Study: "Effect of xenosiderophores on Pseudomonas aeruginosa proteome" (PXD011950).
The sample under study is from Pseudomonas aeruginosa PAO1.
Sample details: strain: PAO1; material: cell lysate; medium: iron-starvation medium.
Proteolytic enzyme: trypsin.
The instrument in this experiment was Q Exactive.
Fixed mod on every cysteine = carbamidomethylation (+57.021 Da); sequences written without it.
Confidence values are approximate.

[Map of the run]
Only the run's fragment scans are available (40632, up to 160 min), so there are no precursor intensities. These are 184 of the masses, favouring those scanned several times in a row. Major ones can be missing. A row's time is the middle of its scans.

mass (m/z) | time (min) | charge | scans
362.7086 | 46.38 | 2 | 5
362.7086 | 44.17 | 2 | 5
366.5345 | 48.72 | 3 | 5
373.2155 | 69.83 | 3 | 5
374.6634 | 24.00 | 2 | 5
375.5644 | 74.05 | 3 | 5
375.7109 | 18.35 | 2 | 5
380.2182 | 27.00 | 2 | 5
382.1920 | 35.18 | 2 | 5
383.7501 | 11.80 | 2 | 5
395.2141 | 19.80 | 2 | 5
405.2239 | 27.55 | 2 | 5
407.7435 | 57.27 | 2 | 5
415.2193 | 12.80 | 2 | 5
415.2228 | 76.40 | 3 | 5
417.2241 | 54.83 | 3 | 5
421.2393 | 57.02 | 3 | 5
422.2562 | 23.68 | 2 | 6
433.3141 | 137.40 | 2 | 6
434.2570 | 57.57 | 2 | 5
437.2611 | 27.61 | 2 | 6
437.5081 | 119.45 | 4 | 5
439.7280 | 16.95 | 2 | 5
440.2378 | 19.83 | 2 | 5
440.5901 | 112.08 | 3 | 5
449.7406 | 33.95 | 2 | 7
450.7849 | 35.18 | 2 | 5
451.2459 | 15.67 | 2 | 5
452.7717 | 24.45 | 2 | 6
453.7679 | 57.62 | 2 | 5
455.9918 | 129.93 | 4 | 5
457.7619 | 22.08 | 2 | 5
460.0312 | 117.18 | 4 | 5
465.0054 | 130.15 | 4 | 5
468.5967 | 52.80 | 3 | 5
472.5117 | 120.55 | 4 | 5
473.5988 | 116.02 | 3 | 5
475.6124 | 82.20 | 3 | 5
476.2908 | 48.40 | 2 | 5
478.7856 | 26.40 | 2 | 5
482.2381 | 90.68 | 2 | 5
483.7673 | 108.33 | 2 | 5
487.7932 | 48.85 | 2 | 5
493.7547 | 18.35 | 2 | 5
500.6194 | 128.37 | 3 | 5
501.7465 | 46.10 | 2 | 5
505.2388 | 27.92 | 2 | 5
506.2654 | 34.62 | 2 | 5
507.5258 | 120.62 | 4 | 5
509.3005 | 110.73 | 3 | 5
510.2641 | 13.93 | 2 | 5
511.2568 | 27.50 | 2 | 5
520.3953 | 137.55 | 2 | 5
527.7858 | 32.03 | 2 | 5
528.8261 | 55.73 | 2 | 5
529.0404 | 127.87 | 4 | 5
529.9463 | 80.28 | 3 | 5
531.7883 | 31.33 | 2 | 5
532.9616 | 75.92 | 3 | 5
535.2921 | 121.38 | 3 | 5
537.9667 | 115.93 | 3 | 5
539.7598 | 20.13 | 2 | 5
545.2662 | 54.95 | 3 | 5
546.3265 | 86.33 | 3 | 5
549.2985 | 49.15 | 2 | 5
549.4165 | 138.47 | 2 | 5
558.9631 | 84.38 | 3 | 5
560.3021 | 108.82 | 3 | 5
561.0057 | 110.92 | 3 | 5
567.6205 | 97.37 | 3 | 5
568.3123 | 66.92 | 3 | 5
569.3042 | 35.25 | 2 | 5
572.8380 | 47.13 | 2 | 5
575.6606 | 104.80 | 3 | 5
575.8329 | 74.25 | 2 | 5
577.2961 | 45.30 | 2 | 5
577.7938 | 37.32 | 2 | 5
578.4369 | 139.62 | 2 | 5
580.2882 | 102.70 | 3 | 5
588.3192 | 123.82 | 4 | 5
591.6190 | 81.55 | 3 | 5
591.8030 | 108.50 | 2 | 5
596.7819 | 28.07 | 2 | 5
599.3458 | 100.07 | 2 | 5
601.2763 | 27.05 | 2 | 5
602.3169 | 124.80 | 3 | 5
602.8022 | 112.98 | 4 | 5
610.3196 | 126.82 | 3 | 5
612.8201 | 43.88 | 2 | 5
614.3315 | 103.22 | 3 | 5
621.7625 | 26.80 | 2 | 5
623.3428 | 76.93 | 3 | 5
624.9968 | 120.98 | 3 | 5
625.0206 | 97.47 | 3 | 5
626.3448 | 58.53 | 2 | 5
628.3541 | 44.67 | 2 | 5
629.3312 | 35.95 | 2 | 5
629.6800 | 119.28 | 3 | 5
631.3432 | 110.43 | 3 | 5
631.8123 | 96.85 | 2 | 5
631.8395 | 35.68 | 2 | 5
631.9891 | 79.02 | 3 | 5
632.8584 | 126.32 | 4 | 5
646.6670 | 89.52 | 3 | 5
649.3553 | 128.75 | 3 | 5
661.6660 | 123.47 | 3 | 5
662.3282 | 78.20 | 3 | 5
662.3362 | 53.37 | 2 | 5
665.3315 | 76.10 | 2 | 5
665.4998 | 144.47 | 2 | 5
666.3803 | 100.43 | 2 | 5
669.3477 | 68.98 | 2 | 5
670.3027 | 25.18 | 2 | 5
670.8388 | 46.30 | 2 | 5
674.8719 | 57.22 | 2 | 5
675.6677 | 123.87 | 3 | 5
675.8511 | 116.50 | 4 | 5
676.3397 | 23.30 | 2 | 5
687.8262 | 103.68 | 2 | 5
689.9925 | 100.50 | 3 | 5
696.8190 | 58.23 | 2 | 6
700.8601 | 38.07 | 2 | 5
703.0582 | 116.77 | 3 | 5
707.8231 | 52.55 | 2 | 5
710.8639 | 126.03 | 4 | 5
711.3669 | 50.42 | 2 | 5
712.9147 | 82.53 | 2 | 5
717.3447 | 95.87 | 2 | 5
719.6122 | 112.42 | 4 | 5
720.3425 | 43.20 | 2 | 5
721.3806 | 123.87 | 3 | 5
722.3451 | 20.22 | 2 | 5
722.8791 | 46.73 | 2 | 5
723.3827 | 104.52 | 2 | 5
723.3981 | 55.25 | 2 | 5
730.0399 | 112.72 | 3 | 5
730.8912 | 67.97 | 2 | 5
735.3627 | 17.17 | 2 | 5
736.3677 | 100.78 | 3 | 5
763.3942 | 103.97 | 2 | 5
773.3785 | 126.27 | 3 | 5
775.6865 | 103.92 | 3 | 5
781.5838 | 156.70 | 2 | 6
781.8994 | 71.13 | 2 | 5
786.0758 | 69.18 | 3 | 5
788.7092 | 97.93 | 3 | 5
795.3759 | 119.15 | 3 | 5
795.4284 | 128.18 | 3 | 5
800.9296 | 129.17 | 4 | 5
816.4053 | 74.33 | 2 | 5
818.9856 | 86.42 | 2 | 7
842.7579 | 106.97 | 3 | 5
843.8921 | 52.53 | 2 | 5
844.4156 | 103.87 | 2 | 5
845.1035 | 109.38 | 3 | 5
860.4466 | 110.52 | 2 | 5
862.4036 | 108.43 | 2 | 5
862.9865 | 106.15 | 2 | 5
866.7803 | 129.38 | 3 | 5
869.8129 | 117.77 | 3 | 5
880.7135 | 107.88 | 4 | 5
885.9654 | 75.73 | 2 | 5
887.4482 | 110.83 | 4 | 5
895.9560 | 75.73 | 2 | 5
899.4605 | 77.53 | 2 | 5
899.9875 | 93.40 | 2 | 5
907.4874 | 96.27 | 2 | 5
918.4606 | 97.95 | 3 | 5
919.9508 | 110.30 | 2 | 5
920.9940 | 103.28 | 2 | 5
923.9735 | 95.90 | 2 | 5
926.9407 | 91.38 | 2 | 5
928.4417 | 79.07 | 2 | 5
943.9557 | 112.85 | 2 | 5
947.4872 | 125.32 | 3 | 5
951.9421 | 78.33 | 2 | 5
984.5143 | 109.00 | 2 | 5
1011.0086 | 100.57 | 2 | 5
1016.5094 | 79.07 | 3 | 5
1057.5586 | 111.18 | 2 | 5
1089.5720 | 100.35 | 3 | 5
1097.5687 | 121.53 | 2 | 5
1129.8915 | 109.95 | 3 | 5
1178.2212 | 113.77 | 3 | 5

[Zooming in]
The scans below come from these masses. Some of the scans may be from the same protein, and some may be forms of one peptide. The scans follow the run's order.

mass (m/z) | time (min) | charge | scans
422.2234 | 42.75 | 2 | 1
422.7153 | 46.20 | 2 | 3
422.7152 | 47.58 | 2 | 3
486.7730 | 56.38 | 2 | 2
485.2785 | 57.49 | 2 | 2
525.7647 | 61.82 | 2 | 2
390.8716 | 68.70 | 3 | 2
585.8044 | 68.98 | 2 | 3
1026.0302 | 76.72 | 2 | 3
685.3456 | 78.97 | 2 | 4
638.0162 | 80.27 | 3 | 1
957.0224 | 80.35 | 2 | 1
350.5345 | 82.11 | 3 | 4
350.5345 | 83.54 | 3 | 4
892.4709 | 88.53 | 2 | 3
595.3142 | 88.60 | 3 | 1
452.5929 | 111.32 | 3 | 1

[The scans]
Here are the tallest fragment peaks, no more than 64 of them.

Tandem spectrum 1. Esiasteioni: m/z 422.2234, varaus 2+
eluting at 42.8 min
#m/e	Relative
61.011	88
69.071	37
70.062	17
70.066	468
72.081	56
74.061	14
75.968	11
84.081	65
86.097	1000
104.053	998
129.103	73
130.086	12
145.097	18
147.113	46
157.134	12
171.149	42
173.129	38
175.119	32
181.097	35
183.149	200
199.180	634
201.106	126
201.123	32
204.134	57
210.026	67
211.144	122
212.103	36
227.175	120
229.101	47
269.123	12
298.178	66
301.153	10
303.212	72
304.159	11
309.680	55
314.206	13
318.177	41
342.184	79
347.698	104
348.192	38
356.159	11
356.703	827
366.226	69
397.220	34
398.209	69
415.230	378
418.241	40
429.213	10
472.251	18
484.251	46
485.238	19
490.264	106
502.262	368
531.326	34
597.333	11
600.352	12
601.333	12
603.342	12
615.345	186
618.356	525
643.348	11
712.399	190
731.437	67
First choice: MPLSPNGK (prob. 99%)
What each peak is: {"imm. P": 70.066, "imm. K-NH3": 84.081, "imm. L/I": 86.097, "imm. M": 104.053, "y(1)-H2O+": 129.103, "y(1)-NH3+": 130.086, "y(1)+": 147.113, "int LS-CO": 173.129, "int PL-CO": 183.149, "a(2)+": 201.106, "int LS": 201.123, "y(2)+": 204.134, "int PL": 211.144, "int PN": 212.103, "b(2)+": 229.101, "int PNG": 269.123, "int PLS": 298.178, "y(3)-NH3+": 301.153, "y(3)+": 318.177, "b(3)+": 342.184, "y(7)-H2O++": 347.698, "y(7)-NH3++": 348.192, "int SPNG": 356.159, "y(7)++": 356.703, "y(4)-H2O+": 397.220, "y(4)+": 415.230, "b(4)+": 429.213, "y(5)-H2O+": 484.251, "y(5)-NH3+": 485.238, "y(5)+": 502.262, "y(6)-H2O+": 597.333, "y(6)+": 615.345, "y(7)+": 712.399}

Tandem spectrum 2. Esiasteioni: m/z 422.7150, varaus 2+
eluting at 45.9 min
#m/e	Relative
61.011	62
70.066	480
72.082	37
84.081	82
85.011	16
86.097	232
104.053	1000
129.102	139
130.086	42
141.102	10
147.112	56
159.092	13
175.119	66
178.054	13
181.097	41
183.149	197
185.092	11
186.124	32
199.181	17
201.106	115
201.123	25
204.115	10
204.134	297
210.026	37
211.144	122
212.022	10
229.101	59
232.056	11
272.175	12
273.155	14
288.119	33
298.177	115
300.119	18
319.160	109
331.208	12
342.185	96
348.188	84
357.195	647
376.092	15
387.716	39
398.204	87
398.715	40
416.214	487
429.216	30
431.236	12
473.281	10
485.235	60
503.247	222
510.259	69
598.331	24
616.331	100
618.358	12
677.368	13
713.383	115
Compared with scan 1, this peptide measures about 0.98 Da heavier. The peaks in common include that scan's b(2)+, b(3)+, b(4)+, y(1)+ and y(2)+. Shifted by that mass: that scan's y(3)+ to 319.160, y(4)+ to 416.214, y(5)+ to 503.247, y(6)+ to 616.331, y(7)+ to 713.383.
First choice: MPLSPN(+0.98)GK (prob. 99%)
What each peak is: {"imm. P": 70.066, "imm. K-NH3": 84.081, "imm. L/I": 86.097, "imm. M": 104.053, "y(1)-H2O+": 129.102, "y(1)-NH3+": 130.086, "y(1)+": 147.112, "int PL-CO": 183.149, "int SP": 185.092, "y(2)-H2O+": 186.124, "a(2)+": 201.106, "int LS": 201.123, "y(2)+": 204.134, "int PL": 211.144, "b(2)+": 229.101, "int PLS": 298.177, "int SPN(+0.98)": 300.119, "y(3)+": 319.160, "b(3)+": 342.185, "y(7)-H2O++": 348.188, "y(7)++": 357.195, "y(4)-H2O+": 398.204, "y(4)+": 416.214, "b(4)+": 429.216, "y(5)-H2O+": 485.235, "y(5)+": 503.247, "int PLSPN(+0.98)": 510.259, "y(6)+": 616.331, "y(7)+": 713.383}

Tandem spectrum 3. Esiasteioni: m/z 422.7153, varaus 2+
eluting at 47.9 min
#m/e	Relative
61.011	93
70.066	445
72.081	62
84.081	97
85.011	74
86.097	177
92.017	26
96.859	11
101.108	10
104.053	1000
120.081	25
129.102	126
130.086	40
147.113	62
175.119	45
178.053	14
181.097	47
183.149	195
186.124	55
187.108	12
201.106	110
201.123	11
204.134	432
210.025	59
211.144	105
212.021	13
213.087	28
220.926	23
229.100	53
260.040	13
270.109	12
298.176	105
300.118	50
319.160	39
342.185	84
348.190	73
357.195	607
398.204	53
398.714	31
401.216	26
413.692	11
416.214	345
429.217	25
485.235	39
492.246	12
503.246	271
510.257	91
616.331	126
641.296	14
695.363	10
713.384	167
The same precursor as scan 2, but 2 min later. Recurring here: that scan's y(1)+, y(2)+, y(3)+, y(4)+, y(5)+, y(6)+, y(7)+ and y(7)++.
First choice: MPLSPN(+0.98)GK (prob. 99%)
What each peak is: {"imm. P": 70.066, "imm. K-NH3": 84.081, "imm. L/I": 86.097, "imm. K": 101.108, "imm. M": 104.053, "y(1)-H2O+": 129.102, "y(1)-NH3+": 130.086, "y(1)+": 147.113, "int PL-CO": 183.149, "y(2)-H2O+": 186.124, "y(2)-NH3+": 187.108, "a(2)+": 201.106, "int LS": 201.123, "y(2)+": 204.134, "int PL": 211.144, "int PN(+0.98)": 213.087, "b(2)+": 229.100, "int PN(+0.98)G": 270.109, "int PLS": 298.176, "int SPN(+0.98)": 300.118, "y(3)+": 319.160, "b(3)+": 342.185, "y(7)-H2O++": 348.190, "y(7)++": 357.195, "y(4)-H2O+": 398.204, "y(4)+": 416.214, "b(4)+": 429.217, "y(5)-H2O+": 485.235, "y(5)+": 503.246, "int PLSPN(+0.98)": 510.257, "y(6)+": 616.331, "b(6)+": 641.296, "y(7)+": 713.384}

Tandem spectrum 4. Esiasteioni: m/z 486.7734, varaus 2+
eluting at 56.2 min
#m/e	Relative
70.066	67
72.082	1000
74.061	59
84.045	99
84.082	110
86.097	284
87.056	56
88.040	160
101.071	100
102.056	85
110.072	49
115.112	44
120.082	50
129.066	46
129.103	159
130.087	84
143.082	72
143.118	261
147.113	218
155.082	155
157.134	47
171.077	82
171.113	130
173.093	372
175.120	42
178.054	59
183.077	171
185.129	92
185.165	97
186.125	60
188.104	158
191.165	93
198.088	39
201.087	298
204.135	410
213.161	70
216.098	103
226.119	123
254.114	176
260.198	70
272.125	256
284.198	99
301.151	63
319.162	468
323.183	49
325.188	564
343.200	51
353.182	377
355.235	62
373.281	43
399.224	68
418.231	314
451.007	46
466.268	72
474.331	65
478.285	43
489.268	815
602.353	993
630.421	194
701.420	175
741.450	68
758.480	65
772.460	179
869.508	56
First choice: EAAVLAVDGK (prob. 99%)
What each peak is: {"imm. V": 72.082, "imm. E-H2O": 84.045, "imm. K-NH3": 84.082, "imm. L/I": 86.097, "imm. D": 88.040, "a(1)+": 102.056, "y(1)-H2O+": 129.103, "y(1)-NH3+": 130.087, "int AA": 143.082, "int AV-CO": 143.118, "y(1)+": 147.113, "int LA-CO": 157.134, "int AV": 171.113, "a(2)+": 173.093, "b(2)-H2O+": 183.077, "int LA": 185.129, "int VL-CO": 185.165, "y(2)-H2O+": 186.125, "b(2)+": 201.087, "y(2)+": 204.135, "int VL": 213.161, "b(3)-H2O+": 254.114, "b(3)+": 272.125, "int AVL": 284.198, "y(3)-H2O+": 301.151, "y(3)+": 319.162, "b(4)-H2O+": 353.182, "int AAVL": 355.235, "int LAVD": 399.224, "y(4)+": 418.231, "b(5)-H2O+": 466.268, "y(5)+": 489.268, "y(6)+": 602.353, "y(7)+": 701.420, "y(8)+": 772.460}
Probably co-isolated: NTQGVTLIK, 2+, precursor 487.29. Ions: b(2)+ 216.098, y(2)+ 260.198, y(3)+ 373.281, y(4)+ 474.331, y(6)+ 630.421, y(7)+ 758.480

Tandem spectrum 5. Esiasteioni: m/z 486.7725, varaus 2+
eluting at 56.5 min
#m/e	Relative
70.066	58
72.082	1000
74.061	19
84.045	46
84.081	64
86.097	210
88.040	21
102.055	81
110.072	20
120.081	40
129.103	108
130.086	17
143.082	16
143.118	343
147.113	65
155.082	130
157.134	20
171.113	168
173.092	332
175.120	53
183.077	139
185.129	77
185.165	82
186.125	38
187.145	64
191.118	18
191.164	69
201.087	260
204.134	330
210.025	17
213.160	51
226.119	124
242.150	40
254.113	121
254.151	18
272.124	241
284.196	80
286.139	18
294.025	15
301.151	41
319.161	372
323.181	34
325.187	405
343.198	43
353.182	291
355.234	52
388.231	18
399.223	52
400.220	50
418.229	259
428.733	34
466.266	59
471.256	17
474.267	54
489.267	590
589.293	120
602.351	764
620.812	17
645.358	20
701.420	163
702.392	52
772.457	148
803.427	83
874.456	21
The same precursor as scan 4 and at about the same time. Shared peaks include that scan's y(1)+, y(2)+, y(3)+, y(4)+, y(5)+, y(6)+, y(7)+ and y(8)+.
First choice: EAAVLAVDGK (prob. 99%)
What each peak is: {"imm. V": 72.082, "imm. E-H2O": 84.045, "imm. K-NH3": 84.081, "imm. L/I": 86.097, "imm. D": 88.040, "a(1)+": 102.055, "y(1)-H2O+": 129.103, "y(1)-NH3+": 130.086, "int AA": 143.082, "int AV-CO": 143.118, "y(1)+": 147.113, "int LA-CO": 157.134, "int AV": 171.113, "a(2)+": 173.092, "b(2)-H2O+": 183.077, "int LA": 185.129, "int VL-CO": 185.165, "y(2)-H2O+": 186.125, "b(2)+": 201.087, "y(2)+": 204.134, "int VL": 213.160, "int AAV": 242.150, "b(3)-H2O+": 254.113, "b(3)+": 272.124, "int AVL": 284.196, "int AVD": 286.139, "y(3)-H2O+": 301.151, "y(3)+": 319.161, "b(4)-H2O+": 353.182, "int AAVL": 355.234, "int LAVD": 399.223, "y(4)-H2O+": 400.220, "y(4)+": 418.229, "b(5)-H2O+": 466.266, "y(5)-H2O+": 471.256, "y(5)+": 489.267, "y(6)+": 602.351, "y(7)+": 701.420, "y(8)+": 772.457}

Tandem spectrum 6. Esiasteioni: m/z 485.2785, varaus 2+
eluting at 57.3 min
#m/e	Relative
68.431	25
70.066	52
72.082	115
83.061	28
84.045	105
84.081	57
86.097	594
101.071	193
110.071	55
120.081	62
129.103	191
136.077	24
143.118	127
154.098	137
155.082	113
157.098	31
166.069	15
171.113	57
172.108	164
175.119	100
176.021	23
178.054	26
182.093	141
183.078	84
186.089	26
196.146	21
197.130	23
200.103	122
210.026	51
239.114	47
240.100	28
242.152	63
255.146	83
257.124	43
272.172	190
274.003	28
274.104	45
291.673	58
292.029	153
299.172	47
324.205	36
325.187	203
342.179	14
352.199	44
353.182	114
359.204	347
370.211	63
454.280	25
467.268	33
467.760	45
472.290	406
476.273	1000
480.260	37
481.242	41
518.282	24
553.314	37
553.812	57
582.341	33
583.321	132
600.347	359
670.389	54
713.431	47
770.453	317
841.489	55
First choice: QAGLQLSPR (prob. 99%)
What each peak is: {"imm. P": 70.066, "imm. Q-NH3": 84.045, "imm. L/I": 86.097, "a(1)+": 101.071, "int GL-CO": 143.118, "int GL": 171.113, "a(2)+": 172.108, "y(1)+": 175.119, "b(2)-H2O+": 182.093, "b(2)-NH3+": 183.078, "b(2)+": 200.103, "b(3)-H2O+": 239.114, "b(3)-NH3+": 240.100, "int LQ": 242.152, "y(2)-NH3+": 255.146, "b(3)+": 257.124, "y(2)+": 272.172, "y(5)-H2O++": 291.673, "int GLQ": 299.172, "y(3)-NH3+": 342.179, "b(4)-H2O+": 352.199, "b(4)-NH3+": 353.182, "y(3)+": 359.204, "b(4)+": 370.211, "y(4)-H2O+": 454.280, "y(4)+": 472.290, "prec-H2O++": 476.273, "b(5)-H2O+": 480.260, "b(5)-NH3+": 481.242, "y(5)-H2O+": 582.341, "y(5)-NH3+": 583.321, "y(5)+": 600.347, "y(6)+": 713.431, "y(7)+": 770.453, "y(8)+": 841.489}

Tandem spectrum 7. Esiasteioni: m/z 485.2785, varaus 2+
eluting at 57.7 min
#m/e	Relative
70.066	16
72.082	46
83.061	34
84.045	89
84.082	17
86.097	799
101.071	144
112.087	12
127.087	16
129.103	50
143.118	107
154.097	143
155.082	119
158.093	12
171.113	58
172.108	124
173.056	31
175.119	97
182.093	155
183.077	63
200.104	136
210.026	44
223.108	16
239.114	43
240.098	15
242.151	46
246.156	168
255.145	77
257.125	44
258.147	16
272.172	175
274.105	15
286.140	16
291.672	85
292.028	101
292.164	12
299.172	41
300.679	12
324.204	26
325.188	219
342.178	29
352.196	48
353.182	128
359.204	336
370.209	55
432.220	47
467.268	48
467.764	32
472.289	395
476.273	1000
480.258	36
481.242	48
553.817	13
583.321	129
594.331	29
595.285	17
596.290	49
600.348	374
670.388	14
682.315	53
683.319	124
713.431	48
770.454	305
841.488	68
Same precursor as scan 6 and at about the same time. Recurring here: that scan's y(1)+, y(2)+, y(3)+, y(4)+, y(5)+, y(6)+, y(7)+ and y(8)+.
First choice: QAGLQLSPR (prob. 99%)
What each peak is: {"imm. P": 70.066, "imm. Q-NH3": 84.045, "imm. L/I": 86.097, "a(1)+": 101.071, "imm. R-NH3": 112.087, "int GL-CO": 143.118, "y(1)-NH3+": 158.093, "int GL": 171.113, "a(2)+": 172.108, "y(1)+": 175.119, "b(2)-H2O+": 182.093, "b(2)-NH3+": 183.077, "b(2)+": 200.104, "b(3)-H2O+": 239.114, "b(3)-NH3+": 240.098, "int LQ": 242.151, "y(2)-NH3+": 255.145, "b(3)+": 257.125, "y(2)+": 272.172, "y(5)-H2O++": 291.672, "y(5)-NH3++": 292.164, "int GLQ": 299.172, "y(5)++": 300.679, "y(3)-NH3+": 342.178, "b(4)-H2O+": 352.196, "b(4)-NH3+": 353.182, "y(3)+": 359.204, "b(4)+": 370.209, "y(4)+": 472.289, "prec-H2O++": 476.273, "b(5)-H2O+": 480.258, "b(5)-NH3+": 481.242, "y(5)-NH3+": 583.321, "b(6)-NH3+": 594.331, "y(5)+": 600.348, "y(6)+": 713.431, "y(7)+": 770.454, "y(8)+": 841.488}
Probably co-isolated: DGLSYADAR, 2+, precursor 484.23. Ions: b(2)+ 173.056, y(2)+ 246.156, b(3)+ 286.140, y(4)+ 432.220, y(5)+ 595.285, y(6)+ 682.315

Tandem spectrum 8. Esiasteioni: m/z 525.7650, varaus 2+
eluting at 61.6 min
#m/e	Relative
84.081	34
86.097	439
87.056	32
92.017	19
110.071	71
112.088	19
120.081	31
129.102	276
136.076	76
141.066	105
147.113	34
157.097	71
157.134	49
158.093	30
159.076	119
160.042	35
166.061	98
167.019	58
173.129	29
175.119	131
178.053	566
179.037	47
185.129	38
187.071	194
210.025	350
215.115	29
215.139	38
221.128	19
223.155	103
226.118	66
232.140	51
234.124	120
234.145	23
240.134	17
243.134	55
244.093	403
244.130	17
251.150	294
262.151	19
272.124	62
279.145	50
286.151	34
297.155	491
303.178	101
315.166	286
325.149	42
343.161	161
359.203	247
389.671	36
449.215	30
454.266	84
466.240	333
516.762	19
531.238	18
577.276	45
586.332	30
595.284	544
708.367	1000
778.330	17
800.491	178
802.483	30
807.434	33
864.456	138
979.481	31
First choice: ADGVIEYAGR (prob. 99%)
What each peak is: {"imm. L/I": 86.097, "imm. R-NH3": 112.088, "int GV-CO": 129.102, "imm. Y": 136.076, "int GV": 157.097, "y(1)-NH3+": 158.093, "a(2)+": 159.076, "y(1)+": 175.119, "b(2)+": 187.071, "y(2)-NH3+": 215.115, "int IE-CO": 215.139, "y(2)+": 232.140, "int IE": 243.134, "b(3)+": 244.093, "int DGV": 272.124, "y(3)-NH3+": 286.151, "y(3)+": 303.178, "a(4)+": 315.166, "b(4)-H2O+": 325.149, "b(4)+": 343.161, "y(4)-NH3+": 449.215, "y(4)+": 466.240, "prec-H2O++": 516.762, "y(5)-H2O+": 577.276, "y(5)+": 595.284, "y(6)+": 708.367, "y(7)+": 807.434, "y(8)+": 864.456, "y(9)+": 979.481}

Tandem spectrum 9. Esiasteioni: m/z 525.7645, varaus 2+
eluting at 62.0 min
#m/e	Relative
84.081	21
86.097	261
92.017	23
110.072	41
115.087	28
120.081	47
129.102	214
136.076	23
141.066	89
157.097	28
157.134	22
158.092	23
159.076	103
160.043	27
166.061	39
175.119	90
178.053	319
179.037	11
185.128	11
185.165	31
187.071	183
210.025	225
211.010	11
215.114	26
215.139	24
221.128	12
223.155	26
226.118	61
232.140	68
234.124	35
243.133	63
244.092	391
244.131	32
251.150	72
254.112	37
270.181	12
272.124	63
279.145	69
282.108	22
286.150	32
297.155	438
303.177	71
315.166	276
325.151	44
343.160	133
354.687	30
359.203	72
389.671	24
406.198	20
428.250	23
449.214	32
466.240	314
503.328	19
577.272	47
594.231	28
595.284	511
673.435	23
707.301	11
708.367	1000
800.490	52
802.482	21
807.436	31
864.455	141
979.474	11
The same precursor as scan 8 and at about the same time. Shared peaks include that scan's y(2)+, y(3)+, y(4)+, y(5)+, y(6)+, y(7)+, y(8)+ and y(9)+.
First choice: ADGVIEYAGR (prob. 99%)
What each peak is: {"imm. L/I": 86.097, "int GV-CO": 129.102, "imm. Y": 136.076, "int GV": 157.097, "y(1)-NH3+": 158.092, "a(2)+": 159.076, "y(1)+": 175.119, "b(2)+": 187.071, "y(2)-NH3+": 215.114, "int IE-CO": 215.139, "y(2)+": 232.140, "int IE": 243.133, "b(3)+": 244.092, "int GVI": 270.181, "int DGV": 272.124, "y(3)-NH3+": 286.150, "y(3)+": 303.177, "a(4)+": 315.166, "b(4)-H2O+": 325.151, "b(4)+": 343.160, "y(6)++": 354.687, "int IEY": 406.198, "y(4)-NH3+": 449.214, "y(4)+": 466.240, "y(5)-H2O+": 577.272, "y(5)+": 595.284, "y(6)+": 708.367, "y(7)+": 807.436, "y(8)+": 864.455, "y(9)+": 979.474}

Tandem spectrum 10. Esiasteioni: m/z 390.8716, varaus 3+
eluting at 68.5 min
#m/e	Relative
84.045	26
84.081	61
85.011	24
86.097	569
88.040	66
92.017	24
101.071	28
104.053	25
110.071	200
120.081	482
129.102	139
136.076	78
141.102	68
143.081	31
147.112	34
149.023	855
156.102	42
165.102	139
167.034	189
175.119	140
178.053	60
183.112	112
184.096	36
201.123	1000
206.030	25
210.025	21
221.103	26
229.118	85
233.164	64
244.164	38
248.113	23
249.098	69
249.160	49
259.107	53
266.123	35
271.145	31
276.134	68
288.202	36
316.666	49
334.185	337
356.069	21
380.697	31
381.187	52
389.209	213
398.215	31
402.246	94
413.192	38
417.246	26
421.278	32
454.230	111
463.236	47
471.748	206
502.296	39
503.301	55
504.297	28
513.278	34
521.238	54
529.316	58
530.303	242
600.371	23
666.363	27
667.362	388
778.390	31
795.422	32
First choice: DLFQHQNIR (prob. 99%)
What each peak is: {"imm. Q-NH3": 84.045, "imm. L/I": 86.097, "a(1)+": 88.040, "imm. Q": 101.071, "imm. H": 110.071, "imm. F": 120.081, "y(1)+": 175.119, "a(2)+": 201.123, "b(2)+": 229.118, "int QH": 266.123, "int FQ": 276.134, "y(2)+": 288.202, "y(5)++": 334.185, "y(6)++": 398.215, "y(3)+": 402.246, "int FQH": 413.192, "y(7)-NH3++": 463.236, "y(7)++": 471.748, "y(4)-NH3+": 513.278, "y(4)+": 530.303, "y(5)+": 667.362, "y(6)-NH3+": 778.390, "y(6)+": 795.422}

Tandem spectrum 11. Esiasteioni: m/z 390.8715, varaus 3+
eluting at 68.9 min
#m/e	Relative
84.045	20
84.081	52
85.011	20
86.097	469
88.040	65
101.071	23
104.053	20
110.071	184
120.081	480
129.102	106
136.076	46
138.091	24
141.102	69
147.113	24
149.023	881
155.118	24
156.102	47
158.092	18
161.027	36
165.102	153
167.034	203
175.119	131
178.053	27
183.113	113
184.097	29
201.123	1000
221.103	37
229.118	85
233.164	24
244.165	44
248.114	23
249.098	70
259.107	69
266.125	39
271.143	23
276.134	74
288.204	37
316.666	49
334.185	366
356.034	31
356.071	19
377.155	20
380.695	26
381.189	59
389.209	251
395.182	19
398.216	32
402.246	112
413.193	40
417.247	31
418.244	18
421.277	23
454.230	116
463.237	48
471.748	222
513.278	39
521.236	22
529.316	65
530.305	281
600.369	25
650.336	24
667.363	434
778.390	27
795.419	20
Same precursor as scan 10 and at about the same time. Recurring here: that scan's y(2)+, y(3)+, y(4)+, y(5)+, y(5)++, y(6)+, y(6)++ and y(7)++.
First choice: DLFQHQNIR (prob. 99%)
What each peak is: {"imm. Q-NH3": 84.045, "imm. L/I": 86.097, "a(1)+": 88.040, "imm. Q": 101.071, "imm. H": 110.071, "imm. F": 120.081, "y(1)-NH3+": 158.092, "y(1)+": 175.119, "a(2)+": 201.123, "b(2)+": 229.118, "int QH": 266.125, "int FQ": 276.134, "y(2)+": 288.204, "y(5)++": 334.185, "y(6)++": 398.216, "y(3)+": 402.246, "int FQH": 413.193, "y(7)-NH3++": 463.237, "y(7)++": 471.748, "y(4)-NH3+": 513.278, "y(4)+": 530.305, "y(5)-NH3+": 650.336, "y(5)+": 667.363, "y(6)-NH3+": 778.390, "y(6)+": 795.419}

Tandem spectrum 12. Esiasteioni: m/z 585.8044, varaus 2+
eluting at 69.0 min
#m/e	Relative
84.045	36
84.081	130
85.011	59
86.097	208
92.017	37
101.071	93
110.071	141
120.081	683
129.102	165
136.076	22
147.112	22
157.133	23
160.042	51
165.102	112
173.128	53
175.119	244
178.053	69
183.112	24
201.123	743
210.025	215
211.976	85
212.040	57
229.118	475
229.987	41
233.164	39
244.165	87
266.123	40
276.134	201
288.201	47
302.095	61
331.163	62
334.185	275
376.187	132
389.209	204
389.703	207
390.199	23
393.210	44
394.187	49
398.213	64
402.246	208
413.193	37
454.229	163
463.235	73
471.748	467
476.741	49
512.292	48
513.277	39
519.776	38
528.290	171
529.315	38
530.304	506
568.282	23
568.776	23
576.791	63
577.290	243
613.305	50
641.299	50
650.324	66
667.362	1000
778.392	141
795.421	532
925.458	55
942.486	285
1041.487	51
The same neutral mass as scan 10, at another charge and at about the same time. The peaks in common include that scan's y(2)+, y(3)+, y(4)+, y(5)+, y(5)++, y(6)+, y(6)++ and y(7)++.
First choice: DLFQHQNIR (prob. 99%)
What each peak is: {"imm. Q-NH3": 84.045, "imm. L/I": 86.097, "imm. Q": 101.071, "imm. H": 110.071, "imm. F": 120.081, "y(1)+": 175.119, "a(2)+": 201.123, "b(2)+": 229.118, "int QH": 266.123, "int FQ": 276.134, "y(2)+": 288.201, "y(5)++": 334.185, "b(3)+": 376.187, "y(6)-NH3++": 389.703, "y(6)++": 398.213, "y(3)+": 402.246, "int FQH": 413.193, "y(7)-NH3++": 463.235, "y(7)++": 471.748, "y(4)-H2O+": 512.292, "y(4)-NH3+": 513.277, "y(8)-NH3++": 519.776, "y(8)++": 528.290, "y(4)+": 530.304, "prec-NH3++": 577.290, "a(5)+": 613.305, "b(5)+": 641.299, "y(5)+": 667.362, "y(6)-NH3+": 778.392, "y(6)+": 795.421, "y(7)-NH3+": 925.458, "y(7)+": 942.486}

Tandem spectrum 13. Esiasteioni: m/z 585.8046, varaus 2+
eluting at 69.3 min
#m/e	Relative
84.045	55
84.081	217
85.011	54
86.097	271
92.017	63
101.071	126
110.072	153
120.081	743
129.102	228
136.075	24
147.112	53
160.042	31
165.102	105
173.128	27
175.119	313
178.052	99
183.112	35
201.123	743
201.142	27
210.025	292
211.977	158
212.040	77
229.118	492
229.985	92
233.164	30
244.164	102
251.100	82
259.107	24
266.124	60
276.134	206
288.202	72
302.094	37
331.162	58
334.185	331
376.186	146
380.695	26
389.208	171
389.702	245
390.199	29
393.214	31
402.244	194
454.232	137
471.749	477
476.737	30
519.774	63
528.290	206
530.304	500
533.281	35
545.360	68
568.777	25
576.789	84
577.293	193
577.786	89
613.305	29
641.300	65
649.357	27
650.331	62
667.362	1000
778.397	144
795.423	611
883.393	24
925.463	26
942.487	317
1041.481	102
Same precursor as scan 12 and at about the same time. Shared peaks include scan 12's y(3)+, y(4)+, y(5)+, y(5)++, y(6)+, y(7)+, y(7)++ and y(8)++.
First choice: DLFQHQNIR (prob. 99%)
What each peak is: {"imm. Q-NH3": 84.045, "imm. L/I": 86.097, "imm. Q": 101.071, "imm. H": 110.072, "imm. F": 120.081, "y(1)+": 175.119, "a(2)+": 201.123, "b(2)+": 229.118, "int QH": 266.124, "int FQ": 276.134, "y(2)+": 288.202, "y(5)++": 334.185, "b(3)+": 376.186, "y(6)-NH3++": 389.702, "y(3)+": 402.244, "y(7)++": 471.749, "y(8)-NH3++": 519.774, "y(8)++": 528.290, "y(4)+": 530.304, "prec-NH3++": 577.293, "a(5)+": 613.305, "b(5)+": 641.300, "y(5)-NH3+": 650.331, "y(5)+": 667.362, "y(6)-NH3+": 778.397, "y(6)+": 795.423, "y(7)-NH3+": 925.463, "y(7)+": 942.487}

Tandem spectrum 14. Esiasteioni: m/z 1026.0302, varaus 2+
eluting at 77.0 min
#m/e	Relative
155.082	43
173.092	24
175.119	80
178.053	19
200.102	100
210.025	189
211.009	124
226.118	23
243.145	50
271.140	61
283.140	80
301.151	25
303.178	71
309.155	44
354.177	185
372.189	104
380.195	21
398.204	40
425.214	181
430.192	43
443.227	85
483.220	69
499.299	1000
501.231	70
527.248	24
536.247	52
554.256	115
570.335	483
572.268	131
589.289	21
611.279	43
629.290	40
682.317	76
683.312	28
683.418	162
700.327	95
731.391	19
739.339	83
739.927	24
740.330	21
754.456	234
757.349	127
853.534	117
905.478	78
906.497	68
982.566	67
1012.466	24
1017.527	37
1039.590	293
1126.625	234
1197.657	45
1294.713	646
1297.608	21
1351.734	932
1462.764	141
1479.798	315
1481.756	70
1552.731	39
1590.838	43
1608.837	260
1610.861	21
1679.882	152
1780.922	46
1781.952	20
First choice: AGAATAEQGPASGEVALAPVQR (prob. 99%)
What each peak is: {"int GP": 155.082, "int AT": 173.092, "y(1)+": 175.119, "b(3)+": 200.102, "int GPA": 226.118, "a(4)+": 243.145, "b(4)+": 271.140, "int QGP": 283.140, "int GAAT": 301.151, "y(2)+": 303.178, "b(5)-H2O+": 354.177, "b(5)+": 372.189, "b(6)-H2O+": 425.214, "int TAEQ": 430.192, "b(6)+": 443.227, "y(4)+": 499.299, "b(7)-H2O+": 554.256, "y(5)+": 570.335, "b(7)+": 572.268, "b(8)-H2O+": 682.317, "y(6)+": 683.418, "b(8)+": 700.327, "y(15)-H2O++": 731.391, "b(9)-H2O+": 739.339, "b(9)-NH3+": 740.330, "y(7)+": 754.456, "b(9)+": 757.349, "y(8)+": 853.534, "y(9)+": 982.566, "b(12)+": 1012.466, "prec-NH3++": 1017.527, "y(10)+": 1039.590, "y(11)+": 1126.625, "y(12)+": 1197.657, "y(13)+": 1294.713, "b(15)+": 1297.608, "y(14)+": 1351.734, "y(15)-NH3+": 1462.764, "y(15)+": 1479.798, "y(16)-H2O+": 1590.838, "y(16)+": 1608.837, "y(17)+": 1679.882, "y(18)+": 1780.922}

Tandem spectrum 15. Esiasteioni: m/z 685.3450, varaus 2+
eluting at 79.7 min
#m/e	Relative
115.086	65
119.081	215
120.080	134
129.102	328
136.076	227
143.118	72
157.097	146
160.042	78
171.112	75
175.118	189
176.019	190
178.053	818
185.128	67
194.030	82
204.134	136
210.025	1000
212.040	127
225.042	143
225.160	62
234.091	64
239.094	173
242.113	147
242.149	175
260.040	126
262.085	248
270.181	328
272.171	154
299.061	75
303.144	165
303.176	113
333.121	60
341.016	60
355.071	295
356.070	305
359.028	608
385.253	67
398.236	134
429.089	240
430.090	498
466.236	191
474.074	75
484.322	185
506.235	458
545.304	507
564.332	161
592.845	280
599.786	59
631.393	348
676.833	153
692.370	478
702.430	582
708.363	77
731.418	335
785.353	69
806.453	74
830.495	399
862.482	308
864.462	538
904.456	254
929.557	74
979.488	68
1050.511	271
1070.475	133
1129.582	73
Relative to scan 8, this peptide measures about 319.16 Da heavier. Recurring here: scan 8's y(1)+, y(3)+, y(4)+, y(6)+, y(8)+ and y(9)+. Shifted by that mass: scan 8's b(2)+ to 506.235 (b(4)+ here).
First choice: YRADGVIEYAGR (prob. 99%)
What each peak is: {"imm. Y": 136.076, "y(1)+": 175.118, "b(2)-NH3+": 303.144, "y(3)+": 303.176, "y(4)+": 466.236, "b(4)+": 506.235, "prec-NH3++": 676.833, "y(6)+": 708.363, "y(8)+": 864.462, "b(8)+": 904.456, "y(9)+": 979.488, "y(10)+": 1050.511}

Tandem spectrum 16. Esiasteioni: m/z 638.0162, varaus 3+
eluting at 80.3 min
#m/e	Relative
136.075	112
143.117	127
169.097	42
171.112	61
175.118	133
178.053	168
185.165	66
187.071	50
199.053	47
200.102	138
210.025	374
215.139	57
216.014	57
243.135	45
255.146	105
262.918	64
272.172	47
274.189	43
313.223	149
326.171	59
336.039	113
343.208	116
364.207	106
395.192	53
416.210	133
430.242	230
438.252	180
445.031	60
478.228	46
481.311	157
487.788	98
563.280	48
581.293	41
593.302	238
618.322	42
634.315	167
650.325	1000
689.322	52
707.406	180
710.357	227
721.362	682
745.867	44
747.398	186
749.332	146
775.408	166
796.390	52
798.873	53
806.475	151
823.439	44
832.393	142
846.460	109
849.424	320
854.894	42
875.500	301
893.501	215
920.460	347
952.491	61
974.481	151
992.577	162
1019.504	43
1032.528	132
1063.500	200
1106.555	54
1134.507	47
First choice: KALPAPEVSVAQAGYSAPR (prob. 99%)
What each peak is: {"imm. Y": 136.075, "int VA-CO": 143.117, "int PA": 169.097, "int VA": 171.112, "y(1)+": 175.118, "int AQ": 200.102, "y(2)-NH3+": 255.146, "y(2)+": 272.172, "b(3)+": 313.223, "int PEV": 326.171, "y(3)+": 343.208, "int PAPE": 395.192, "y(8)-H2O++": 416.210, "y(4)+": 430.242, "b(9)-H2O++": 438.252, "b(5)+": 481.311, "b(10)-H2O++": 487.788, "int PAPEVS": 581.293, "y(5)+": 593.302, "y(6)+": 650.325, "b(7)+": 707.406, "y(7)+": 721.362, "b(8)+": 806.475, "y(8)-NH3+": 832.393, "y(8)+": 849.424, "b(9)-H2O+": 875.500, "b(9)+": 893.501, "y(9)+": 920.460, "b(10)+": 992.577, "y(11)+": 1106.555}

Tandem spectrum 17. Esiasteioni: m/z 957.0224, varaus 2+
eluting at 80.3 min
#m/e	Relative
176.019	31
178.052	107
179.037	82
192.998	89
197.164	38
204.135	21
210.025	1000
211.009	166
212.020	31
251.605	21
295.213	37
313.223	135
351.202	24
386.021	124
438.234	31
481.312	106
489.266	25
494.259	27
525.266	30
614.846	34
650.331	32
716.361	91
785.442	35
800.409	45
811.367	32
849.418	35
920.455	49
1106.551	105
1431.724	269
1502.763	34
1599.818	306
First choice: KALPAPEVSVAQAGYSAPR picked at isotope +1 (prob. 90%)
What each peak is: {"b(3)-H2O+": 295.213, "b(3)+": 313.223, "b(5)+": 481.312, "int PAPEV": 494.259, "y(6)+": 650.331, "y(14)++": 716.361, "y(16)++": 800.409, "y(8)+": 849.418, "y(9)+": 920.455, "y(11)+": 1106.551, "y(14)+": 1431.724, "y(15)+": 1502.763, "y(16)+": 1599.818}

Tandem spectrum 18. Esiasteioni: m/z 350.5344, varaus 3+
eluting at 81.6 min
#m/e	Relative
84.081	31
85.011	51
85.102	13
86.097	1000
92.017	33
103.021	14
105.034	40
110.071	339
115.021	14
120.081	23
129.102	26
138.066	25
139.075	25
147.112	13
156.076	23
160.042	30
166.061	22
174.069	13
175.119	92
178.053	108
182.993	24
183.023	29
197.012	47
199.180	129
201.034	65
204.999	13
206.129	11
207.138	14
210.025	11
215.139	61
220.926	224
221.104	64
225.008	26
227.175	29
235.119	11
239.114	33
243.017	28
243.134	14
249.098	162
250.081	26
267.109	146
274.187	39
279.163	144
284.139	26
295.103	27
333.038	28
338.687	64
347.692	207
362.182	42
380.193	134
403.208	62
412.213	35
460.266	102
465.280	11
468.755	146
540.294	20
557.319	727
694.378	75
First choice: LLEHPWVR (prob. 99%)
What each peak is: {"imm. L/I": 86.097, "imm. H": 110.071, "y(1)+": 175.119, "a(2)+": 199.180, "int LE-CO": 215.139, "b(2)+": 227.175, "int HP": 235.119, "int EH-CO": 239.114, "int LE": 243.134, "int EH-H2O": 249.098, "int EH": 267.109, "y(2)+": 274.187, "y(4)++": 279.163, "int PW": 284.139, "y(5)++": 347.692, "int LEH-H2O": 362.182, "int LEH": 380.193, "y(6)-H2O++": 403.208, "y(6)++": 412.213, "y(3)+": 460.266, "y(7)++": 468.755, "y(4)-NH3+": 540.294, "y(4)+": 557.319, "y(5)+": 694.378}

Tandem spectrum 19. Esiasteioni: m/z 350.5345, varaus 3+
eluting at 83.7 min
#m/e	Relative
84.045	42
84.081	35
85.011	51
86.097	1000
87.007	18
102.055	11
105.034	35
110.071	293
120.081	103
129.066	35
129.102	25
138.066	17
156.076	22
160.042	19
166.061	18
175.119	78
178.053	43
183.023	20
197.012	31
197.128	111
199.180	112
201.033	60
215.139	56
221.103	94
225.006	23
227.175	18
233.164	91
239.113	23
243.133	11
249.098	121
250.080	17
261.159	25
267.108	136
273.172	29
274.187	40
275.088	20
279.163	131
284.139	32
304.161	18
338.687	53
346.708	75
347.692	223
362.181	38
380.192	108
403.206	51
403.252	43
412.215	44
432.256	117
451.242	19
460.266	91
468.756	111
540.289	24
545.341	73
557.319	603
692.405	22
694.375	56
Same precursor as scan 18, but 2 min later. The peaks in common include scan 18's y(2)+, y(3)+, y(4)+, y(4)++, y(5)+, y(5)++, y(6)++ and y(7)++.
First choice: LLEHPWVR (prob. 99%)
What each peak is: {"imm. E-H2O": 84.045, "imm. L/I": 86.097, "imm. E": 102.055, "imm. H": 110.071, "y(1)+": 175.119, "a(2)+": 199.180, "int LE-CO": 215.139, "b(2)+": 227.175, "int EH-CO": 239.113, "int LE": 243.133, "int EH-H2O": 249.098, "int EH": 267.108, "y(2)+": 274.187, "y(4)++": 279.163, "int PW": 284.139, "y(5)++": 347.692, "int LEH-H2O": 362.181, "int LEH": 380.192, "y(6)-H2O++": 403.206, "y(6)++": 412.215, "y(3)+": 460.266, "y(7)++": 468.756, "y(4)-NH3+": 540.289, "y(4)+": 557.319, "y(5)+": 694.375}

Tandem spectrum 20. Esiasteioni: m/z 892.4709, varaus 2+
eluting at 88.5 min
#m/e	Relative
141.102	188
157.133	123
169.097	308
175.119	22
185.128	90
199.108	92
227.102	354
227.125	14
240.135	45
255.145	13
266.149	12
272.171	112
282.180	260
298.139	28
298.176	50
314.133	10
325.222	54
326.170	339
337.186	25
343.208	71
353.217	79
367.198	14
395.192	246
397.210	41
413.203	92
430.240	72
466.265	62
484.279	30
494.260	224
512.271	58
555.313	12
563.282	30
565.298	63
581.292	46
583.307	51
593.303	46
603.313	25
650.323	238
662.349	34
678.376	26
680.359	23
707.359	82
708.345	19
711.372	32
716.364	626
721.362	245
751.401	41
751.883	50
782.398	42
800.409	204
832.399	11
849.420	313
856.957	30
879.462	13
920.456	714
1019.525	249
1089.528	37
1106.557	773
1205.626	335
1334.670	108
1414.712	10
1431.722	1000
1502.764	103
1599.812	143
Against scan 16, this peptide measures about 128.10 Da lighter. The peaks in common include scan 16's y(3)+, y(4)+, y(5)+, y(6)+, y(7)+, y(8)+, y(9)+ and y(11)+. Shifted by that mass: that scan's b(3)+ to 185.128 (b(2)+ here), b(5)+ to 353.217 (b(4)+ here), b(8)+ to 678.376 (b(7)+ here).
First choice: ALPAPEVSVAQAGYSAPR (prob. 99%)
What each peak is: {"int PA-CO": 141.102, "a(2)+": 157.133, "int PA": 169.097, "y(1)+": 175.119, "b(2)+": 185.128, "int PE-CO": 199.108, "int PE": 227.102, "y(2)-NH3+": 255.145, "int PAP": 266.149, "y(2)+": 272.171, "b(3)+": 282.180, "int APE": 298.139, "a(4)+": 325.222, "int PEV": 326.170, "y(3)+": 343.208, "b(4)+": 353.217, "int PAPE": 395.192, "int APEV": 397.210, "int PEVS": 413.203, "y(4)+": 430.240, "int PAPEV": 494.260, "int PEVSV": 512.271, "int PAPEVS": 581.292, "int PEVSVA": 583.307, "y(5)+": 593.303, "y(12)++": 603.313, "y(6)+": 650.323, "b(7)+": 678.376, "y(14)-H2O++": 707.359, "y(14)++": 716.364, "y(7)+": 721.362, "y(15)++": 751.883, "y(16)++": 800.409, "y(8)-NH3+": 832.399, "y(8)+": 849.420, "y(17)++": 856.957, "y(9)+": 920.456, "y(10)+": 1019.525, "y(11)-NH3+": 1089.528, "y(11)+": 1106.557, "y(12)+": 1205.626, "y(13)+": 1334.670, "y(14)+": 1431.722, "y(15)+": 1502.764, "y(16)+": 1599.812}

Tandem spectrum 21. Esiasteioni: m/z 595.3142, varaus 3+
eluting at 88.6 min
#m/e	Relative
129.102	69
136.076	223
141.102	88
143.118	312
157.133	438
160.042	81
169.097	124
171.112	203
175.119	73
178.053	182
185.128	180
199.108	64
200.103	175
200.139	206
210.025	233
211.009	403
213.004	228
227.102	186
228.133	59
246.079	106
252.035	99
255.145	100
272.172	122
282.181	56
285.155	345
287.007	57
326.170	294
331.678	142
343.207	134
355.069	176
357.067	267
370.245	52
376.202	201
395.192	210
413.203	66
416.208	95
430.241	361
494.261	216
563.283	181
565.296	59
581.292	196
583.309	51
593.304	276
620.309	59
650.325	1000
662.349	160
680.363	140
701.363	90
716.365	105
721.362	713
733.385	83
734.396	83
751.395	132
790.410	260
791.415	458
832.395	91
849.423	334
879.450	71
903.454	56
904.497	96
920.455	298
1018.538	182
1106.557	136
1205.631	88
Same neutral mass as scan 20, at another charge and at about the same time. The peaks in common include that scan's y(5)+, y(6)+, y(7)+, y(8)+, y(9)+, y(11)+, y(12)+ and y(14)++.
First choice: ALPAPEVSVAQAGYSAPR (prob. 99%)
What each peak is: {"imm. Y": 136.076, "int PA-CO": 141.102, "int VA-CO": 143.118, "a(2)+": 157.133, "int PA": 169.097, "int VA": 171.112, "y(1)+": 175.119, "b(2)+": 185.128, "int PE-CO": 199.108, "int AQ": 200.103, "int PE": 227.102, "y(2)-NH3+": 255.145, "y(2)+": 272.172, "b(3)+": 282.181, "int PEV": 326.170, "y(3)+": 343.207, "int PAPE": 395.192, "int PEVS": 413.203, "y(8)-H2O++": 416.208, "y(4)+": 430.241, "int PAPEV": 494.261, "int PAPEVS": 581.292, "int PEVSVA": 583.309, "y(5)+": 593.304, "y(6)+": 650.325, "y(14)++": 716.365, "y(7)+": 721.362, "y(8)-NH3+": 832.395, "y(8)+": 849.423, "y(9)+": 920.455, "y(11)+": 1106.557, "y(12)+": 1205.631}

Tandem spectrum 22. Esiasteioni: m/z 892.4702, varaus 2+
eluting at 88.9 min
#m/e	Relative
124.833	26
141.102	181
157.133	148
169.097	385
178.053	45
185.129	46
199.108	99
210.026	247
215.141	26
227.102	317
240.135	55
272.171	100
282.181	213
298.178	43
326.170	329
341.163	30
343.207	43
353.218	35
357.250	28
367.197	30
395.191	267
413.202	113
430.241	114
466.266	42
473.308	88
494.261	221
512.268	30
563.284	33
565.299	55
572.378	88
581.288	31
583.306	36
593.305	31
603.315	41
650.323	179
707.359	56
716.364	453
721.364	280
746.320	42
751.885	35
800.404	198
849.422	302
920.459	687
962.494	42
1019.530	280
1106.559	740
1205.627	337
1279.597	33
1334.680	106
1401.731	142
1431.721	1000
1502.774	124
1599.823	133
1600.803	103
Same precursor as scan 20 and at about the same time. Shared peaks include scan 20's y(12)++, y(13)+, y(14)+, y(14)++, y(15)+, y(15)++, y(16)+ and y(16)++.
First choice: ALPAPEVSVAQAGYSAPR (prob. 99%)
What each peak is: {"int PA-CO": 141.102, "a(2)+": 157.133, "int PA": 169.097, "b(2)+": 185.129, "int PE-CO": 199.108, "int PE": 227.102, "y(2)+": 272.171, "b(3)+": 282.181, "int PEV": 326.170, "y(3)+": 343.207, "b(4)+": 353.218, "int PAPE": 395.191, "int PEVS": 413.202, "y(4)+": 430.241, "int PAPEV": 494.261, "int PEVSV": 512.268, "int PEVSVA": 583.306, "y(5)+": 593.305, "y(12)++": 603.315, "y(6)+": 650.323, "y(14)-H2O++": 707.359, "y(14)++": 716.364, "y(7)+": 721.364, "y(15)++": 751.885, "y(16)++": 800.404, "y(8)+": 849.422, "y(9)+": 920.459, "y(10)+": 1019.530, "y(11)+": 1106.559, "y(12)+": 1205.627, "y(13)+": 1334.680, "y(14)+": 1431.721, "y(15)+": 1502.774, "y(16)+": 1599.823}

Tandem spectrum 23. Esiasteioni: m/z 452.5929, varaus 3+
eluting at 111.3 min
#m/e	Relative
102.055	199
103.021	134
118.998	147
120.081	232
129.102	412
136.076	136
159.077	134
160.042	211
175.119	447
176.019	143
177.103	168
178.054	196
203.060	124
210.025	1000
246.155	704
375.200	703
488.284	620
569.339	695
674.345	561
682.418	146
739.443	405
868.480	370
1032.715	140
First choice: GLRIELGEIEAR (prob. 50%); alternatively GLRLELGEIEAR (prob. 50%)
What each peak is (top candidate): {"imm. E": 102.055, "y(1)+": 175.119, "y(2)+": 246.155, "y(3)+": 375.200, "y(4)+": 488.284, "b(5)+": 569.339, "y(6)+": 674.345, "b(6)+": 682.418, "b(7)+": 739.443, "b(8)+": 868.480}

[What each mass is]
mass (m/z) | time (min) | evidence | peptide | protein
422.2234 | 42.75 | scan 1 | MPLSPNGK | Probable non-ribosomal peptide synthetase (Q9I179)
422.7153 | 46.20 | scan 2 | MPLSPN(+0.98)GK | Probable non-ribosomal peptide synthetase (Q9I179)
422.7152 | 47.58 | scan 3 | MPLSPN(+0.98)GK | Probable non-ribosomal peptide synthetase (Q9I179)
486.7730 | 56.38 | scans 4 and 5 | EAAVLAVDGK | Probable non-ribosomal peptide synthetase (Q9I179)
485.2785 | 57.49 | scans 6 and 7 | QAGLQLSPR | Probable non-ribosomal peptide synthetase (Q9I179)
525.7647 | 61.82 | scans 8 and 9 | ADGVIEYAGR | Probable non-ribosomal peptide synthetase (Q9I179)
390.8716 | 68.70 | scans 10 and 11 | DLFQHQNIR | Probable non-ribosomal peptide synthetase (Q9I179)
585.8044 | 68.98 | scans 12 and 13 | DLFQHQNIR | Probable non-ribosomal peptide synthetase (Q9I179)
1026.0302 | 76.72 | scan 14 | AGAATAEQGPASGEVALAPVQR | Probable non-ribosomal peptide synthetase (Q9I179)
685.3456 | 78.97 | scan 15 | YRADGVIEYAGR | Probable non-ribosomal peptide synthetase (Q9I179)
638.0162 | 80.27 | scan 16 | KALPAPEVSVAQAGYSAPR | Probable non-ribosomal peptide synthetase (Q9I179)
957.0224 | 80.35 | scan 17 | KALPAPEVSVAQAGYSAPR picked at isotope +1 | Probable non-ribosomal peptide synthetase (Q9I179)
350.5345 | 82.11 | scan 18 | LLEHPWVR | Probable non-ribosomal peptide synthetase (Q9I179)
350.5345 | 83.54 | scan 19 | LLEHPWVR | Probable non-ribosomal peptide synthetase (Q9I179)
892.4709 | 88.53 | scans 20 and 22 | ALPAPEVSVAQAGYSAPR | Probable non-ribosomal peptide synthetase (Q9I179)
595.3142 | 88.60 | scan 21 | ALPAPEVSVAQAGYSAPR | Probable non-ribosomal peptide synthetase (Q9I179)
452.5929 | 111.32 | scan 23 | GLRIELGEIEAR (I or L uncertain) | Probable non-ribosomal peptide synthetase (Q9I179)

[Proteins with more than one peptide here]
- Scans 1, 2, 3, 4, 5, 6, 7, 8, 9, 10, 11, 12, 13, 14, 15, 16, 17, 18, 19, 20, 21, 22 and 23: 11 peptides of Probable non-ribosomal peptide synthetase (PA2402, Q9I179). These scans cover residues 894-905, 914-943, 985-992, 996-1014, 1059-1076 and 1084-1105 of its 5149 residues.